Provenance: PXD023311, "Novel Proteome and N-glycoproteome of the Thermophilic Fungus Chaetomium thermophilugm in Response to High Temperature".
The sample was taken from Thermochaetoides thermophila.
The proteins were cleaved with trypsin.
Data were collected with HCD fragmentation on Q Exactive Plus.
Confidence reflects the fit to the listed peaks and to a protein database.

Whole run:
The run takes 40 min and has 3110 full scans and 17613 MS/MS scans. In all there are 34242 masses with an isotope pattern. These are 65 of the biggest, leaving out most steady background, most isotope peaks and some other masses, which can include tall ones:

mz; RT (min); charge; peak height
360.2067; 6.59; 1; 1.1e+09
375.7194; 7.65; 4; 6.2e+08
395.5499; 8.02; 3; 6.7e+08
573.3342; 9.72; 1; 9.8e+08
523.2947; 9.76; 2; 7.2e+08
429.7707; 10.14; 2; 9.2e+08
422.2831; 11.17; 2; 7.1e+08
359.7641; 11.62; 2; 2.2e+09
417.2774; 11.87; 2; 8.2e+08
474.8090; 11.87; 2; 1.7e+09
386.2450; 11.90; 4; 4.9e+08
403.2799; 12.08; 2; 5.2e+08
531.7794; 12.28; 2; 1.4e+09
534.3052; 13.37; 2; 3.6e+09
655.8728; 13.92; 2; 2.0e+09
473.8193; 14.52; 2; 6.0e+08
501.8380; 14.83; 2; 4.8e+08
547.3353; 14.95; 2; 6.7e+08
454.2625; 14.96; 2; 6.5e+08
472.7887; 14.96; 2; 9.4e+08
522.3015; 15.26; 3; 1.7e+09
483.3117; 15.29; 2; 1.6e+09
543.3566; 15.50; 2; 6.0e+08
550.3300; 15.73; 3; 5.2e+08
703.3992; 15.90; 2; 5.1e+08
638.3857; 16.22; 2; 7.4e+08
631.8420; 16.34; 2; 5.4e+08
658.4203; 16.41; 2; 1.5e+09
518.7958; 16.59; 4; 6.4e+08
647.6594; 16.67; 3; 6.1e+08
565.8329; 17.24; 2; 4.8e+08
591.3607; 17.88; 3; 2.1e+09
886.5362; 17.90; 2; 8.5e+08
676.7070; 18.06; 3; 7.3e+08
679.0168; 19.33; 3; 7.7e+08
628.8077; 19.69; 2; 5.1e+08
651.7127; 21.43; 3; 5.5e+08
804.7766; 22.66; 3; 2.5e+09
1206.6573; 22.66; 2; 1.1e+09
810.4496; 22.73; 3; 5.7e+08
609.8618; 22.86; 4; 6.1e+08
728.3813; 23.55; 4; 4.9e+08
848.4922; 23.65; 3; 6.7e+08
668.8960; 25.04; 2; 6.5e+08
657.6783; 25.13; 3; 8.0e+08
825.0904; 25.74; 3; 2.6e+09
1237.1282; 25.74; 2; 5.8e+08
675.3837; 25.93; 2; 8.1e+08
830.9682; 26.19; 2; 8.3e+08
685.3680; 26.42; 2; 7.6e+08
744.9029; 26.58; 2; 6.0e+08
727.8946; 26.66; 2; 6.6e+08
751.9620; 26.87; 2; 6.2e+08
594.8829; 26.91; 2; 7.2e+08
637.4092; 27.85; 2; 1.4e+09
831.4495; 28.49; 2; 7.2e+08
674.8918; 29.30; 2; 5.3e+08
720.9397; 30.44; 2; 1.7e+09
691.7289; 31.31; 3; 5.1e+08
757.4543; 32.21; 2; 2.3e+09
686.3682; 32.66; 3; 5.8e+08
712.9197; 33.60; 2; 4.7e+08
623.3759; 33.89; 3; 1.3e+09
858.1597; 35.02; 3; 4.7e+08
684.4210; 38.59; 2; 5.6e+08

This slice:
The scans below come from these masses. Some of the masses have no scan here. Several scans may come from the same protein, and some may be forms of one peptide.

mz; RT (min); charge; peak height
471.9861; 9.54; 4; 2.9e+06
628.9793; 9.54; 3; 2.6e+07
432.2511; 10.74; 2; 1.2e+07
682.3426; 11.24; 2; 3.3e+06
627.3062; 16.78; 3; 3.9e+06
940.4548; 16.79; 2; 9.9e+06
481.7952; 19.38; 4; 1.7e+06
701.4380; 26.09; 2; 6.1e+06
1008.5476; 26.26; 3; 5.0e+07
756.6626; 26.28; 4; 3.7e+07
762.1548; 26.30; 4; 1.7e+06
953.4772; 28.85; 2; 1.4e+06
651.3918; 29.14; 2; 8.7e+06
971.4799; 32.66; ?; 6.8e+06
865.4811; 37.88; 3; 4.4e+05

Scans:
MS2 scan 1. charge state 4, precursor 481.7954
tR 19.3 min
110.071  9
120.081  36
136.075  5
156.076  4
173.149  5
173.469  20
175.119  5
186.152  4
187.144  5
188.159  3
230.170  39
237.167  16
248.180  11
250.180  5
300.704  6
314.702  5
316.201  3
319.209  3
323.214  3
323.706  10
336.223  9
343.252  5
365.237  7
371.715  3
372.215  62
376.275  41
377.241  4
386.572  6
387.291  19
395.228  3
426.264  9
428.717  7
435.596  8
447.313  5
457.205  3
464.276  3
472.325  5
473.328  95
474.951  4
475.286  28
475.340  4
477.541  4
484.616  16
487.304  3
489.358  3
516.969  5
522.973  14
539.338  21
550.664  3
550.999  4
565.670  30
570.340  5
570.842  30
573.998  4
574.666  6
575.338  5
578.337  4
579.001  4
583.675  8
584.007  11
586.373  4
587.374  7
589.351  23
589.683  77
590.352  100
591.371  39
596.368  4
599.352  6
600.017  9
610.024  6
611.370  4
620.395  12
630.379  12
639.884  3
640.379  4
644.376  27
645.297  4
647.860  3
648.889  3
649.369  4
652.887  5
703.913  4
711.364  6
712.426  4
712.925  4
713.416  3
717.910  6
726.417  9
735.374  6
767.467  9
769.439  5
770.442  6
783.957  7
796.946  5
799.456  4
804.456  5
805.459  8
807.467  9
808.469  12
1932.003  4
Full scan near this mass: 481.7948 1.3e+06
Call: [TMT6plex]-LRED[Carbamidomethyl]K[TMT6plex]FFPK[TMT6plex]
Confidence: possible, 60%
Protein: rRNA 2'-O-methyltransferase fibrillarin (CTHT_0067980, G0SGY2, Chaetomium thermophilum), if the peptide is right
Fragment annotation: y1 = 376.28, y2 = 473.33, y2(2+) = 237.17, y3 = 620.40, y4 = 767.47, y6(2+) = 648.89, y7(2+) = 713.42, b1 = 343.25, b2(2+) = 250.18, b3(2+) = 314.70, b5(3+) = 386.57, b6(2+) = 652.89, b6(3+) = 435.60, b7(2+) = 726.42, b7(3+) = 484.62, b8(3+) = 516.97, y6-H2O(2+) = 639.88, y6-NH3(2+) = 640.38, b3-NH3 = 611.37, b5-NH3(2+) = 570.84, b6-NH3(2+) = 644.38, b7-NH3(2+) = 717.91, precursor-NH3(4+) = 477.54, imm. F = 120.08, whole tag = 230.17

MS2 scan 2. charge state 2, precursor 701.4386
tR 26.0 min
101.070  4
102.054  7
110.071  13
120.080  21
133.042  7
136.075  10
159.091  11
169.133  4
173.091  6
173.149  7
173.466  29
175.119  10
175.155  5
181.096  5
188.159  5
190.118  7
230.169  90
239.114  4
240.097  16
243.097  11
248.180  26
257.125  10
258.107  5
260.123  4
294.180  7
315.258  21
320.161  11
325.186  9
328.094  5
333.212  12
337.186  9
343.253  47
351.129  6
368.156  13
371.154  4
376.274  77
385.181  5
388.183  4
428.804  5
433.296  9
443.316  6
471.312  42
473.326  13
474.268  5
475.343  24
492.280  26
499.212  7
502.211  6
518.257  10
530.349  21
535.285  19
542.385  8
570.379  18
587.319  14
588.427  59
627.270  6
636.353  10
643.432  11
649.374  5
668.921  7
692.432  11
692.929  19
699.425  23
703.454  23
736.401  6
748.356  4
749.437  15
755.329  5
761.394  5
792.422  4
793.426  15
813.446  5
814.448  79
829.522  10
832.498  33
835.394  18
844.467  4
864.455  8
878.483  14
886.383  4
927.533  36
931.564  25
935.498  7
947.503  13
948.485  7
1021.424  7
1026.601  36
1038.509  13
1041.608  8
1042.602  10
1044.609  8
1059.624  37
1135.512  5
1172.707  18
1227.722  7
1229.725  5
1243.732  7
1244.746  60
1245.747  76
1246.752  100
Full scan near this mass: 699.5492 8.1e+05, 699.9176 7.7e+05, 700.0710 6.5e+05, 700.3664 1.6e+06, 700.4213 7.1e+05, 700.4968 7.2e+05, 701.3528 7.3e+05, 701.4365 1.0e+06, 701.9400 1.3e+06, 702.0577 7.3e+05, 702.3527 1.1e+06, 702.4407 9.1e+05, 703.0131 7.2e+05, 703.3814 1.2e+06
Call: [TMT6plex]-LQVEDLVK[TMT6plex]
Confidence: confident, 99%
Protein: Non-specific serine/threonine protein kinase (CTHT_0029300, G0S842, Chaetomium thermophilum)
Fragment annotation: y1 = 376.27, y2 = 475.34, y3 = 588.43, y4 = 703.45, y5 = 832.50, y6 = 931.56, y7 = 1059.62, b1 = 343.25, b2 = 471.31, b3 = 570.38, b4 = 699.43, b5 = 814.45, b6 = 927.53, b7 = 1026.60, y7-H2O = 1041.61, y7-NH3 = 1042.60, a1 = 315.26, a2 = 443.32, a3 = 542.39, precursor-H2O(2+) = 692.43, precursor-NH3(2+) = 692.93, imm. Q = 101.07, imm. E = 102.05, whole tag = 230.17

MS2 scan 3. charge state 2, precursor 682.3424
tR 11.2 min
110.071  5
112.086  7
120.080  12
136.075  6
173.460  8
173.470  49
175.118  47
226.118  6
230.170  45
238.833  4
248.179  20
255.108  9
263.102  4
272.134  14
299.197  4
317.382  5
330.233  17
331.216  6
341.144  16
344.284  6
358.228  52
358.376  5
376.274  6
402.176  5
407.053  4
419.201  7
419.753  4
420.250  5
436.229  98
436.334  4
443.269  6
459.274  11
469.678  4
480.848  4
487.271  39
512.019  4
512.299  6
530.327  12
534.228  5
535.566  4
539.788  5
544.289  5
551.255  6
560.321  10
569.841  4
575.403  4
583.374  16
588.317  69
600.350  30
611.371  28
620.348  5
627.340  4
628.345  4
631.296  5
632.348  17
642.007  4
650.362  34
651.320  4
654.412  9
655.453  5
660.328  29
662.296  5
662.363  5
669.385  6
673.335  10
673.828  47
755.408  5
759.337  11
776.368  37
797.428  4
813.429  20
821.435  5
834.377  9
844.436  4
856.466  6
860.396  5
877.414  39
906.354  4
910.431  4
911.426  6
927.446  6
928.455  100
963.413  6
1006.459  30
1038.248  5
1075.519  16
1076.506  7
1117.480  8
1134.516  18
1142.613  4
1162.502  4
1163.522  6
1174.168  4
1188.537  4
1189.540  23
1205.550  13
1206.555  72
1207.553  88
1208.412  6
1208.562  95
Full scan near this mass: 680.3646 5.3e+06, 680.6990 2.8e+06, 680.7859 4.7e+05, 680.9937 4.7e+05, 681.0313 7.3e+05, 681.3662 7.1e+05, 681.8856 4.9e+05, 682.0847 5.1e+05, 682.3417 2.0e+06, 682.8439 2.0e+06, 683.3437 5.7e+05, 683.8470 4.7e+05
Call: [TMT6plex]-QETPQDFNR
Confidence: confident, 99%
Protein: Non-specific serine/threonine protein kinase (CTHT_0029300, G0S842, Chaetomium thermophilum)
Fragment annotation: y1 = 175.12, y3 = 436.23, y4 = 551.26, y6 = 776.37, y7 = 877.41, y8 = 1006.46, b1 = 358.23, b2 = 487.27, b3 = 588.32, b5 = 813.43, b6 = 928.46, b7 = 1075.52, y2-NH3 = 272.13, y3-NH3 = 419.20, y4-NH3 = 534.23, y6-NH3 = 759.34, b6-NH3 = 911.43, a1 = 330.23, a2 = 459.27, a3 = 560.32, precursor-H2O(2+) = 673.34, precursor-NH3(2+) = 673.83, int(PQ) = 226.12, int(DF) = 263.10, int(PQD) = 341.14, imm. R-NH3 = 112.09, imm. F = 120.08, whole tag = 230.17

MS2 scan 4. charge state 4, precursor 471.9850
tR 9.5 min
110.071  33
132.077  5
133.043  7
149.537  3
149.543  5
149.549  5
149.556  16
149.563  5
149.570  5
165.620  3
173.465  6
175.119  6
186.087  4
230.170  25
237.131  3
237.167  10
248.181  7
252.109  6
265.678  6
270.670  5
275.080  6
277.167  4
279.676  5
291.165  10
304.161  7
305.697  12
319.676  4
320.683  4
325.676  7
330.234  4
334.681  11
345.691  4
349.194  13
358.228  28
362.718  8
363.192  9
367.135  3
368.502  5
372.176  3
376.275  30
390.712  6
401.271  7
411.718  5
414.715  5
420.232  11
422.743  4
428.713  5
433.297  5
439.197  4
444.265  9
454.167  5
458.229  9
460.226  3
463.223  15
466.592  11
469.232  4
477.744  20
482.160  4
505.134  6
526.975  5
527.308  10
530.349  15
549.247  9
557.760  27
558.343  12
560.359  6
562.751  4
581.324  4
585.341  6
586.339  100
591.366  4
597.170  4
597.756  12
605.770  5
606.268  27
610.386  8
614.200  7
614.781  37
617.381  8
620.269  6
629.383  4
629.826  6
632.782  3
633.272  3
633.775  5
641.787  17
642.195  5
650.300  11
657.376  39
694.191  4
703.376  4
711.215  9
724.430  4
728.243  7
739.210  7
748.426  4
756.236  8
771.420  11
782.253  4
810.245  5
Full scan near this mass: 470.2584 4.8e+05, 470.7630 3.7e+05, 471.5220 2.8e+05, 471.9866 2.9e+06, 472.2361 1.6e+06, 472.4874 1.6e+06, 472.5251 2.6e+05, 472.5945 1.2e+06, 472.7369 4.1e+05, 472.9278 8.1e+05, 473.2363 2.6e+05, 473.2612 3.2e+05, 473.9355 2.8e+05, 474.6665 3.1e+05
Call: [TMT6plex]-QDLANC[Carbamidomethyl]DDNHPK[TMT6plex]
Confidence: confident, 99%
Protein: Ribosomal protein L1-like protein (CTHT_0024940, G0S5N9, Chaetomium thermophilum)
Fragment annotation: y1 = 376.28, y2(2+) = 237.17, y3 = 610.39, y3(2+) = 305.70, y4 = 724.43, y4(2+) = 362.72, y5(2+) = 420.23, y6(2+) = 477.74, y7(2+) = 557.76, y7(3+) = 372.18, y8(2+) = 614.78, y9(2+) = 650.30, b1 = 358.23, b3 = 586.34, b4 = 657.38, b5 = 771.42, y5-NH3(2+) = 411.72, y6-NH3(2+) = 469.23, y7-NH3(2+) = 549.25, y8-H2O(2+) = 605.77, y8-NH3(2+) = 606.27, y9-NH3(2+) = 641.79, a1 = 330.23, a3 = 558.34, a4 = 629.38, int(AN) = 186.09, int(NH) = 252.11, int(NC[Carbamidomethyl]) = 275.08, int(DNH) = 367.14, int(DDNH) = 482.16, int(NC[Carbamidomethyl]DD) = 505.13, imm. H = 110.07, imm. C(cam) = 133.04, whole tag = 230.17

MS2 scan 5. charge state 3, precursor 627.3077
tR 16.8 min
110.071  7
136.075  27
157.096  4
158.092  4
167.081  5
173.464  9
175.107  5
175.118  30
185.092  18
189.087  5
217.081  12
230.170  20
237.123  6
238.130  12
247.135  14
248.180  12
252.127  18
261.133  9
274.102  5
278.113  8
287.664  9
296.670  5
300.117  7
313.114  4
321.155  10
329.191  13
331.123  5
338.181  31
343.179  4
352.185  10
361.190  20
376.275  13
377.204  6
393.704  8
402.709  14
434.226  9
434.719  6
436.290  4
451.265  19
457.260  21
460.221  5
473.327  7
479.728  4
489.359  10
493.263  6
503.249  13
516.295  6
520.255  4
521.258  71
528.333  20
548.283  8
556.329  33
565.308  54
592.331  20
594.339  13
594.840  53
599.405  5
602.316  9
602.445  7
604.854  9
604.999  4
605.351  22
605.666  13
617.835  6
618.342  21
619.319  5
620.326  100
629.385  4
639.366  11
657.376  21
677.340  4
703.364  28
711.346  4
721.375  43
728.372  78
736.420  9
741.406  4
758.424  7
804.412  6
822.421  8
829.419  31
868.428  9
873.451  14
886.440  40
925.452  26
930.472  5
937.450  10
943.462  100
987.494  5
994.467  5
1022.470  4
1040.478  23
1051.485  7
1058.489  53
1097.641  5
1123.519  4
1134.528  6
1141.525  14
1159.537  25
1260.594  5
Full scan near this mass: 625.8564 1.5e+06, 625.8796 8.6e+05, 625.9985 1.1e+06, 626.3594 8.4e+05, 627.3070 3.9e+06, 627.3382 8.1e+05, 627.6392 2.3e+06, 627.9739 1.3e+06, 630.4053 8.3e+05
Call: [TMT6plex]-M[Oxidation]GSVTTDGGTYNIYR
Confidence: confident, 99%
Protein: Endo-1,4-beta-xylanase (CTHT_0042130, G0SAF9, Chaetomium thermophilum)
Fragment annotation: y1 = 175.12, y2 = 338.18, y3 = 451.27, y4 = 565.31, y5 = 728.37, y6 = 829.42, y7 = 886.44, y8 = 943.46, y9 = 1058.49, y10 = 1159.54, y11 = 1260.59, b1 = 377.20, b2 = 434.23, b3 = 521.26, b4 = 620.33, b5 = 721.38, b6 = 822.42, b7 = 937.45, b8 = 994.47, b9 = 1051.49, y1-NH3 = 158.09, y2-NH3 = 321.16, y4-NH3 = 548.28, y5-NH3 = 711.35, y7-H2O = 868.43, y7-H2O(2+) = 434.72, y8-H2O = 925.45, y9-H2O = 1040.48, y10-H2O = 1141.53, b3-CH4SO = 457.26, b3-H2O = 503.25, b4-CH4SO = 556.33, b4-H2O = 602.32, b5-CH4SO = 657.38, b5-H2O = 703.36, b6-CH4SO = 758.42, b6-H2O = 804.41, b7-CH4SO = 873.45, b8-CH4SO = 930.47, b9-CH4SO = 987.49, b10-H2O = 1134.53, a3 = 493.26, a4 = 592.33, int(TD-CO) = 189.09, int(TD) = 217.08, int(TDG) = 274.10, int(YN) = 278.11, int(TDGG) = 331.12, imm. Y = 136.08, whole tag = 230.17

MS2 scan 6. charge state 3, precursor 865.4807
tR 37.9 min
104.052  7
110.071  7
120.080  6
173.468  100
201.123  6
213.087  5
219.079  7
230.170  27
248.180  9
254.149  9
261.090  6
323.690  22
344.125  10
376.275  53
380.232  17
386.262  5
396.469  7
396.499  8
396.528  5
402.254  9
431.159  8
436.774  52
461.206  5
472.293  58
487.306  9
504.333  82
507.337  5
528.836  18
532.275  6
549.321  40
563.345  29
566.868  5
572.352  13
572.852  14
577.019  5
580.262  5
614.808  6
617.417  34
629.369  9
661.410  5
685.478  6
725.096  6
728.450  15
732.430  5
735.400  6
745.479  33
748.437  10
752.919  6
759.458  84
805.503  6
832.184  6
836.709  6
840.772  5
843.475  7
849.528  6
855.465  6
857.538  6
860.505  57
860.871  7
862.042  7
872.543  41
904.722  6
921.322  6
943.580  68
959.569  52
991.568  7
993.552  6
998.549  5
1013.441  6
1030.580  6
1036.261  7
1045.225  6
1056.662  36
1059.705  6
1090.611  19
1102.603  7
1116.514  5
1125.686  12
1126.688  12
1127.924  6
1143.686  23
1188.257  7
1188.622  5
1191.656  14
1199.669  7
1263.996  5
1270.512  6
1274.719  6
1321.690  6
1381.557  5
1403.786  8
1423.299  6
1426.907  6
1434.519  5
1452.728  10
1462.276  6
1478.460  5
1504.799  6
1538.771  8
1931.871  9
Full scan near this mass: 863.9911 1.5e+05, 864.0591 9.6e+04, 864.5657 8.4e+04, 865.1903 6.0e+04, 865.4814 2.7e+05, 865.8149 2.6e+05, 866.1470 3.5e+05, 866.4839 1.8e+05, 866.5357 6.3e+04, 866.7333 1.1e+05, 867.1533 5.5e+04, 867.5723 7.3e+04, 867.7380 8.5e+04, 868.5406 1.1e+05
Call: [TMT6plex]-TAFPLLALSMETMVDQIQK[TMT6plex]
Confidence: confident, 99%
Protein: Non-specific serine/threonine protein kinase (CTHT_0029300, G0S842, Chaetomium thermophilum)
Fragment annotation: y1 = 376.28, y2 = 504.33, y3 = 617.42, y4 = 745.48, y5 = 860.51, y6 = 959.57, y7 = 1090.61, y8 = 1191.66, y11 = 1538.77, b2 = 402.25, b3 = 549.32, b5 = 759.46, b6 = 872.54, b7 = 943.58, b8 = 1056.66, b9 = 1143.69, b11 = 1403.79, y2-NH3 = 487.31, y4-NH3 = 728.45, y5-NH3 = 843.48, b9-H2O = 1125.69, int(LS) = 201.12, int(SM) = 219.08, int(ME) = 261.09, int(LSME) = 461.21, imm. M = 104.05, imm. F = 120.08, whole tag = 230.17, b9-H2O M+1 = 1126.69

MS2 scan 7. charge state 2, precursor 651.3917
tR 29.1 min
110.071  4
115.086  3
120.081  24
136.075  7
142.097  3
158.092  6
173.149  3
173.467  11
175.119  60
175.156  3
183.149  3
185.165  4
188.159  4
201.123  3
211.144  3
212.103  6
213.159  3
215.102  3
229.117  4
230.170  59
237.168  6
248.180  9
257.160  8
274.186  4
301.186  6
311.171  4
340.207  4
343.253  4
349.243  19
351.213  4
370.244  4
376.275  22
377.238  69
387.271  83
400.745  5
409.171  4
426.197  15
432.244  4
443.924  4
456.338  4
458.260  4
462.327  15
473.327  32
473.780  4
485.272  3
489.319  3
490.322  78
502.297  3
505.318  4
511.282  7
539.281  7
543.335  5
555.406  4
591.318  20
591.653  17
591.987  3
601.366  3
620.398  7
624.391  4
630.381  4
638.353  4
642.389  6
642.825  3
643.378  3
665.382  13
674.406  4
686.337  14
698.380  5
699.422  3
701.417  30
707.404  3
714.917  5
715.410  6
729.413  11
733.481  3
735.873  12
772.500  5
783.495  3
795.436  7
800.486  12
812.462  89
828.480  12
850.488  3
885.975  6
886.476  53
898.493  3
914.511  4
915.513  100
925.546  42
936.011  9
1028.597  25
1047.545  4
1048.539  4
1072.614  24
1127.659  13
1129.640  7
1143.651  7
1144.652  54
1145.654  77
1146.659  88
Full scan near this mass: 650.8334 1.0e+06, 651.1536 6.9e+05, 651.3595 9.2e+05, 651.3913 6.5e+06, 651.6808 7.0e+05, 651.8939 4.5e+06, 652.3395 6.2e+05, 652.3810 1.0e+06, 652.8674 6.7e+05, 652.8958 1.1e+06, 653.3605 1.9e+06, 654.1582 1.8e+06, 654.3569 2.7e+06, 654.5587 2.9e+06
Call: [TMT6plex]-FLPNVDLVR
Confidence: confident, 99%
Protein: Non-specific serine/threonine protein kinase (CTHT_0029300, G0S842, Chaetomium thermophilum)
Fragment annotation: y1 = 175.12, y2 = 274.19, y3 = 387.27, y4 = 502.30, y5 = 601.37, y5(2+) = 301.19, y6 = 715.41, y7 = 812.46, y8 = 925.55, b1 = 377.24, b2 = 490.32, b4 = 701.42, b5 = 800.49, b6 = 915.51, b7 = 1028.60, b8 = 1127.66, y1-NH3 = 158.09, y2-NH3 = 257.16, y3-NH3 = 370.24, y4-NH3 = 485.27, y6-NH3 = 698.38, y7-NH3 = 795.44, b6-NH3 = 898.49, a1 = 349.24, a2 = 462.33, precursor-H2O(2+) = 642.39, int(LP-CO) = 183.15, int(LV-CO) = 185.17, int(DL-CO) = 201.12, int(LP) = 211.14, int(PN) = 212.10, int(LV) = 213.16, int(VD) = 215.10, int(DL) = 229.12, int(PNV) = 311.17, int(PNVD) = 426.20, int(PNVDL) = 539.28, int(PNVDLV) = 638.35, imm. F = 120.08, whole tag = 230.17

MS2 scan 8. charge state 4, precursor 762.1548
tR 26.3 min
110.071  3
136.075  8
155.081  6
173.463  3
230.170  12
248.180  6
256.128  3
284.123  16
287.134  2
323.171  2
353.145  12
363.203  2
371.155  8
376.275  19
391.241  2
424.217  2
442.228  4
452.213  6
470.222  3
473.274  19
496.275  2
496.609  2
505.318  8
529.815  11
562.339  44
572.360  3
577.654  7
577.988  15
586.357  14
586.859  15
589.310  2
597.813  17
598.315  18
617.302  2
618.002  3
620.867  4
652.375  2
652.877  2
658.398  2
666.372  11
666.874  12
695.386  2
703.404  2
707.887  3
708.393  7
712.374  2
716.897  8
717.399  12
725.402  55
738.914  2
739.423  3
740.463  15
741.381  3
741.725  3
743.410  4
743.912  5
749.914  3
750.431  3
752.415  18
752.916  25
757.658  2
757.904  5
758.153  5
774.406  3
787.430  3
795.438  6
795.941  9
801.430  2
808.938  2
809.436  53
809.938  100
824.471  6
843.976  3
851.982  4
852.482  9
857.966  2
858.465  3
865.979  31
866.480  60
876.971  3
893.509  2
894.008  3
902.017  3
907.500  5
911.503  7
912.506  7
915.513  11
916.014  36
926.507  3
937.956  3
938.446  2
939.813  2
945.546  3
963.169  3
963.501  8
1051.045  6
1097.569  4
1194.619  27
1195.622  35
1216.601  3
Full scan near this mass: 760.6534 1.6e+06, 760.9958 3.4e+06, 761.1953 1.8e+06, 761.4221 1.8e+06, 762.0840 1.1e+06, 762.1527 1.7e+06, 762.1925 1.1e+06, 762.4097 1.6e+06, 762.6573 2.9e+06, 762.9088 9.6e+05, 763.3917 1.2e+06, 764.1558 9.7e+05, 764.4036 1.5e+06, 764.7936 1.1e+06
Call: no confident match

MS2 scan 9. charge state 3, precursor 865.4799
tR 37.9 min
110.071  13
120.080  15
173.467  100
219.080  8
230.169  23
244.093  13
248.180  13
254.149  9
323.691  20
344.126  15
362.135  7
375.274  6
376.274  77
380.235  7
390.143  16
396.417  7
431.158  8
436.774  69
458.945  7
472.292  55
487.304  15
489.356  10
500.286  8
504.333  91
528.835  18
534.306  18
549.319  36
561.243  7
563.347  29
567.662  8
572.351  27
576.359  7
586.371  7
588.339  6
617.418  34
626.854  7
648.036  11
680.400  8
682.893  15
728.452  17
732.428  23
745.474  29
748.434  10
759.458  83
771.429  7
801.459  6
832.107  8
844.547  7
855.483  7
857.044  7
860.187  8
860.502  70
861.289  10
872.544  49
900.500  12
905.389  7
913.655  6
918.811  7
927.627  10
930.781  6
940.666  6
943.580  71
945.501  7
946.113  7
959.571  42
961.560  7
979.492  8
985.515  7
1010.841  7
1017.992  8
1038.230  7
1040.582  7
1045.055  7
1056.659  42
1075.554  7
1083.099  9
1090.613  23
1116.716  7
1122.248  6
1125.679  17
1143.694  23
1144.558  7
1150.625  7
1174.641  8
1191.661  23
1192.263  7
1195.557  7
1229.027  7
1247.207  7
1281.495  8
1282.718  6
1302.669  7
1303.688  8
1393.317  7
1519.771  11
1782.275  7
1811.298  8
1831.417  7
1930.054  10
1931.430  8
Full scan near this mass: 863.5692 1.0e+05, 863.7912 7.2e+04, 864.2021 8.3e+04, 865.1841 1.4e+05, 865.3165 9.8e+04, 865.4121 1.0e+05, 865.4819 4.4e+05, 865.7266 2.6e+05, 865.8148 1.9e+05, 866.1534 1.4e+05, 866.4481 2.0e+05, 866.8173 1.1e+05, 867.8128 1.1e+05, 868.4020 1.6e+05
Same precursor as scan 6 and at about the same time. Recurring here: that scan's y1, y2, y3, y4, y5, y6, y7 and y8.
Call: [TMT6plex]-TAFPLLALSMETMVDQIQK[TMT6plex]
Confidence: confident, 99%
Protein: Non-specific serine/threonine protein kinase (CTHT_0029300, G0S842, Chaetomium thermophilum)
Fragment annotation: y1 = 376.27, y2 = 504.33, y3 = 617.42, y4 = 745.47, y5 = 860.50, y6 = 959.57, y7 = 1090.61, y8 = 1191.66, b3 = 549.32, b5 = 759.46, b6 = 872.54, b7 = 943.58, b8 = 1056.66, b9 = 1143.69, y2-NH3 = 487.30, y4-NH3 = 728.45, y8-NH3 = 1174.64, b9-H2O = 1125.68, a6 = 844.55, int(SM) = 219.08, int(DQ) = 244.09, int(MET-H2O) = 344.13, int(MET) = 362.14, imm. F = 120.08, whole tag = 230.17

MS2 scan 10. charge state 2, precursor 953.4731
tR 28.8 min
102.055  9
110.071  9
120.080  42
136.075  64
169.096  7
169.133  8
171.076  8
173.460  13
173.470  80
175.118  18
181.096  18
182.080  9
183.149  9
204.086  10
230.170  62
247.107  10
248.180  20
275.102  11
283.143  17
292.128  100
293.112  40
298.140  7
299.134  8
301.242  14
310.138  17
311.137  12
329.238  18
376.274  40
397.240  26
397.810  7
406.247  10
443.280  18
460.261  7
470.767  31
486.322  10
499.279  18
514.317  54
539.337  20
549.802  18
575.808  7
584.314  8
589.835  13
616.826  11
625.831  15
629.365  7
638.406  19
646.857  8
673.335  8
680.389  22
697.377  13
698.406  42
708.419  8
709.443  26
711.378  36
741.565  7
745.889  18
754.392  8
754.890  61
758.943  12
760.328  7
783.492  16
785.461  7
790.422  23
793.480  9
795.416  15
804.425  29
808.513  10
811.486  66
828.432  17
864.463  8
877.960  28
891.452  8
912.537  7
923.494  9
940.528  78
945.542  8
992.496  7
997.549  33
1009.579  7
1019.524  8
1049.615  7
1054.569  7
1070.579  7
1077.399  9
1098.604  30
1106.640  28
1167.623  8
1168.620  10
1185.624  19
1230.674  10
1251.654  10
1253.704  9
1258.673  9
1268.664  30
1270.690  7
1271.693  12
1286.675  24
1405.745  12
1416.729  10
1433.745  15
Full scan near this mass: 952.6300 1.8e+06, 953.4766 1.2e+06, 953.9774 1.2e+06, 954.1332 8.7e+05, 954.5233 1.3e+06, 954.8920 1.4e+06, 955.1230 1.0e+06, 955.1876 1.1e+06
Call: [TMT6plex]-VNAPSIEGTSTFYQY
Confidence: confident, 99%
Protein: Endo-1,4-beta-xylanase (CTHT_0042130, G0SAF9, Chaetomium thermophilum)
Fragment annotation: y1 = 182.08, y2 = 310.14, b1 = 329.24, b2 = 443.28, b3 = 514.32, b5 = 698.41, b6 = 811.49, b7 = 940.53, b8 = 997.55, b9 = 1098.60, b10 = 1185.62, b11 = 1286.68, b12 = 1433.75, y2-H2O = 292.13, y2-NH3 = 293.11, b5-H2O = 680.39, b6-H2O = 793.48, b7-NH3 = 923.49, b10-H2O = 1167.62, b11-H2O = 1268.66, b12-NH3 = 1416.73, a1 = 301.24, a3 = 486.32, a6 = 783.49, a7 = 912.54, a11 = 1258.67, a12 = 1405.75, imm. E = 102.06, imm. F = 120.08, imm. Y = 136.08, whole tag = 230.17, b10-H2O M+1 = 1168.62

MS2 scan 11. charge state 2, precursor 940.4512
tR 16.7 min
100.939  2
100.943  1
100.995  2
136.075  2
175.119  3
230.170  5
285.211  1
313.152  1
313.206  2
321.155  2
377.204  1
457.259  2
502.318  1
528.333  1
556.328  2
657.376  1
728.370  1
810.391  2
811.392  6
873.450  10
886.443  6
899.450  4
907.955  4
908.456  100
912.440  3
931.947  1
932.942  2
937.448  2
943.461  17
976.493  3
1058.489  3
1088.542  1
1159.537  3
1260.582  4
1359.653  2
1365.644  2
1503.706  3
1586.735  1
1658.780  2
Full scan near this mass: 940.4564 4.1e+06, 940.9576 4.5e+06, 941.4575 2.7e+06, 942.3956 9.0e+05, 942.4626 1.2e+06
The same neutral mass as scan 5, at another charge and at about the same time. The peaks in common include that scan's b7, y1, y5, y7, y8, y9, y10 and y11.
Call: [TMT6plex]-M[Oxidation]GSVTTDGGTYNIYR
Confidence: confident, 99%
Protein: Endo-1,4-beta-xylanase (CTHT_0042130, G0SAF9, Chaetomium thermophilum)
Fragment annotation: y1 = 175.12, y5 = 728.37, y7 = 886.44, y8 = 943.46, y9 = 1058.49, y10 = 1159.54, y11 = 1260.58, y12 = 1359.65, y14 = 1503.71, b1 = 377.20, b7 = 937.45, y2-NH3 = 321.16, b3-CH4SO = 457.26, b4-CH4SO = 556.33, b5-CH4SO = 657.38, b7-CH4SO = 873.45, b10-CH4SO = 1088.54, b12-CH4SO = 1365.64, precursor-CH4SO(2+) = 908.46, precursor-NH3(2+) = 931.95, imm. Y = 136.08, whole tag = 230.17

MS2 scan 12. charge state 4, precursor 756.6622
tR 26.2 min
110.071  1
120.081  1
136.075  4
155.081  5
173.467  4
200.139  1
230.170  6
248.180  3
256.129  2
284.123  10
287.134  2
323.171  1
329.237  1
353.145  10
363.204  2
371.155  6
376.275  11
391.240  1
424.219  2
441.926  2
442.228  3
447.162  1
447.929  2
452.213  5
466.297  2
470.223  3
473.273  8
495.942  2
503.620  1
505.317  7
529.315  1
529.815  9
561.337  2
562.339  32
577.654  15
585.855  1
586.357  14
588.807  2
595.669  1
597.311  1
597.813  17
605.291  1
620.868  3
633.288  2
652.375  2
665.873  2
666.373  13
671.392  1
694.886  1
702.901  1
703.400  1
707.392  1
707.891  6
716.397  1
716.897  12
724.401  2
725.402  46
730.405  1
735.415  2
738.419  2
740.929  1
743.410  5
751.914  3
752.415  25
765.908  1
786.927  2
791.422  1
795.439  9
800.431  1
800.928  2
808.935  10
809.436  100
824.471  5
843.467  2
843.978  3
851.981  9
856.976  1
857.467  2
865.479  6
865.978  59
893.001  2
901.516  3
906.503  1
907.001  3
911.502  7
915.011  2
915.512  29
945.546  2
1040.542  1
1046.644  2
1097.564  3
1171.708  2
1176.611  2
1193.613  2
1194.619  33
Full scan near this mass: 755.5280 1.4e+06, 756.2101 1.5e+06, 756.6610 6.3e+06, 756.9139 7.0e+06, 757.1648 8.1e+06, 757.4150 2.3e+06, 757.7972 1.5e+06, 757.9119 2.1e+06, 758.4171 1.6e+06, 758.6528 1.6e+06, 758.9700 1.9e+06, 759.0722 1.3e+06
Call: [TMT6plex]-GGK[TMT6plex]EDLLC[Carbamidomethyl]TANLVPGESVYGEK[TMT6plex]
Confidence: confident, 99%
Protein: rRNA 2'-O-methyltransferase fibrillarin (CTHT_0067980, G0SGY2, Chaetomium thermophilum)
Fragment annotation: y1 = 376.28, y2 = 505.32, y3 = 562.34, y4 = 725.40, y4(2+) = 363.20, y5 = 824.47, y6 = 911.50, y7 = 1040.54, y8 = 1097.56, y9 = 1194.62, y9(2+) = 597.81, b5 = 945.55, b5(2+) = 473.27, b6(2+) = 529.82, b7 = 1171.71, b7(2+) = 586.36, b8(2+) = 666.37, b9(2+) = 716.90, b10(2+) = 752.42, b11(2+) = 809.44, b12(2+) = 865.98, b13(2+) = 915.51, y4-H2O = 707.39, y9-H2O = 1176.61, y9-H2O(2+) = 588.81, y11-H2O(2+) = 694.89, b9-H2O(2+) = 707.89, b10-H2O(2+) = 743.41, b11-H2O(2+) = 800.43, b11-NH3(2+) = 800.93, b12-H2O(2+) = 856.98, b12-NH3(2+) = 857.47, b13-H2O(2+) = 906.50, b13-NH3(2+) = 907.00, int(PG) = 155.08, int(PGE) = 284.12, int(TAN) = 287.13, int(PGES) = 371.16, int(C[Carbamidomethyl]TAN) = 447.16, int(PGESV) = 470.22, int(PGESVY) = 633.29, imm. Y = 136.08, whole tag = 230.17

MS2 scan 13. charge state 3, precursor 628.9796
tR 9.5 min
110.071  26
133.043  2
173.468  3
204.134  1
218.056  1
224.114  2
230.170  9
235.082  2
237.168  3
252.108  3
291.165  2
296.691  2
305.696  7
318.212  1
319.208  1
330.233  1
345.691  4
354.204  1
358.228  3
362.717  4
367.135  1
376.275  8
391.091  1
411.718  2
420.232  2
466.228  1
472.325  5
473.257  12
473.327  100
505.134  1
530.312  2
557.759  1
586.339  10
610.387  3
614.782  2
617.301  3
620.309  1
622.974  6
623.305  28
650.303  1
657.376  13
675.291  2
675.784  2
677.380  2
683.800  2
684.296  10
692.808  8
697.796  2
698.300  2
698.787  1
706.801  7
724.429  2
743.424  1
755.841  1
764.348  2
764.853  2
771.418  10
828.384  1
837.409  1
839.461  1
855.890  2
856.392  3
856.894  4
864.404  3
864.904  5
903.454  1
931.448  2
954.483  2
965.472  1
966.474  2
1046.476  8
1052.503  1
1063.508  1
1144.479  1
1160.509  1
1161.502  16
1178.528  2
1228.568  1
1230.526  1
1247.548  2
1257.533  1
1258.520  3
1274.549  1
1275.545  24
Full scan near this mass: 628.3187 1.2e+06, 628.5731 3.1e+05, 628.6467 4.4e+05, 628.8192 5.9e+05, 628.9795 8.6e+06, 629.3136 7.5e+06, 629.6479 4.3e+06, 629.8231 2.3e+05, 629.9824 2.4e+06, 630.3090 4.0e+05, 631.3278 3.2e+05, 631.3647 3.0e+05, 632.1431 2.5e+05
The same neutral mass as scan 4, in a different charge state and at about the same time. Recurring here: that scan's y3, y3(2+), y4, y4(2+), y5(2+), y7(2+), y8(2+) and y9(2+).
Call: [TMT6plex]-QDLANC[Carbamidomethyl]DDNHPK[TMT6plex]
Confidence: confident, 99%
Protein: Ribosomal protein L1-like protein (CTHT_0024940, G0S5N9, Chaetomium thermophilum)
Fragment annotation: y1 = 376.28, y2 = 473.33, y2(2+) = 237.17, y3 = 610.39, y3(2+) = 305.70, y4 = 724.43, y4(2+) = 362.72, y5 = 839.46, y5(2+) = 420.23, y6 = 954.48, y7(2+) = 557.76, y8(2+) = 614.78, y9(2+) = 650.30, y11(2+) = 764.35, b1 = 358.23, b2 = 473.26, b3 = 586.34, b4 = 657.38, b5 = 771.42, b6 = 931.45, b7 = 1046.48, b8 = 1161.50, b9 = 1275.55, b10(2+) = 706.80, y4-NH3(2+) = 354.20, y5-NH3(2+) = 411.72, y11-NH3(2+) = 755.84, b8-NH3 = 1144.48, b9-H2O = 1257.53, b9-NH3 = 1258.52, b10-H2O(2+) = 697.80, a1 = 330.23, a5 = 743.42, a6 = 903.45, a9 = 1247.55, precursor-H2O(3+) = 622.97, precursor-NH3(3+) = 623.31, int(NH-CO) = 224.11, int(NH) = 252.11, int(DNH) = 367.14, int(C[Carbamidomethyl]DD) = 391.09, int(NC[Carbamidomethyl]DD) = 505.13, imm. H = 110.07, imm. C(cam) = 133.04, whole tag = 230.17, b10-H2O(2+) M+1 = 698.30, y11(2+) M+1 = 764.85

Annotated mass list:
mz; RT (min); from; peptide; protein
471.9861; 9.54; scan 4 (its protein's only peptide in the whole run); [TMT6plex]-QDLANC[Carbamidomethyl]DDNHPK[TMT6plex]; Ribosomal protein L1-like protein (G0S5N9) (rests on one peptide)
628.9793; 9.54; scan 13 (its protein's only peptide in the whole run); [TMT6plex]-QDLANC[Carbamidomethyl]DDNHPK[TMT6plex]; Ribosomal protein L1-like protein (G0S5N9) (rests on one peptide)
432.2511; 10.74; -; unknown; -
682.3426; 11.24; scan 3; [TMT6plex]-QETPQDFNR; Non-specific serine/threonine protein kinase (G0S842)
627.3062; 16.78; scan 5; [TMT6plex]-M[Oxidation]GSVTTDGGTYNIYR; Endo-1,4-beta-xylanase (G0SAF9)
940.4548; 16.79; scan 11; [TMT6plex]-M[Oxidation]GSVTTDGGTYNIYR; Endo-1,4-beta-xylanase (G0SAF9)
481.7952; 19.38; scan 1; [TMT6plex]-LRED[Carbamidomethyl]K[TMT6plex]FFPK[TMT6plex] (uncertain); rRNA 2'-O-methyltransferase fibrillarin (G0SGY2), if the peptide is right
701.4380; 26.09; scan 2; [TMT6plex]-LQVEDLVK[TMT6plex]; Non-specific serine/threonine protein kinase (G0S842)
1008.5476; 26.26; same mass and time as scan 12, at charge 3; [TMT6plex]-GGK[TMT6plex]EDLLC[Carbamidomethyl]TANLVPGESVYGEK[TMT6plex]; rRNA 2'-O-methyltransferase fibrillarin (G0SGY2)
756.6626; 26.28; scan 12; [TMT6plex]-GGK[TMT6plex]EDLLC[Carbamidomethyl]TANLVPGESVYGEK[TMT6plex]; rRNA 2'-O-methyltransferase fibrillarin (G0SGY2)
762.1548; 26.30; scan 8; unknown; -
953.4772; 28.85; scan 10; [TMT6plex]-VNAPSIEGTSTFYQY; Endo-1,4-beta-xylanase (G0SAF9)
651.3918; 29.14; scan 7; [TMT6plex]-FLPNVDLVR; Non-specific serine/threonine protein kinase (G0S842)
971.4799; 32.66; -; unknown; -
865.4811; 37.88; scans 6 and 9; [TMT6plex]-TAFPLLALSMETMVDQIQK[TMT6plex]; Non-specific serine/threonine protein kinase (G0S842)

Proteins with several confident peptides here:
- Scans 2, 3, 6, 7 and 9: 4 peptides of Non-specific serine/threonine protein kinase (CTHT_0029300, G0S842, Chaetomium thermophilum). These scans cover residues 1034-1041, 2894-2902, 3376-3394 and 3537-3545 of its 3893 residues.
- Scans 5, 10 and 11: 2 peptides of Endo-1,4-beta-xylanase (CTHT_0042130, G0SAF9, Chaetomium thermophilum). These scans cover residues 116-130 and 134-148 of its 269 residues.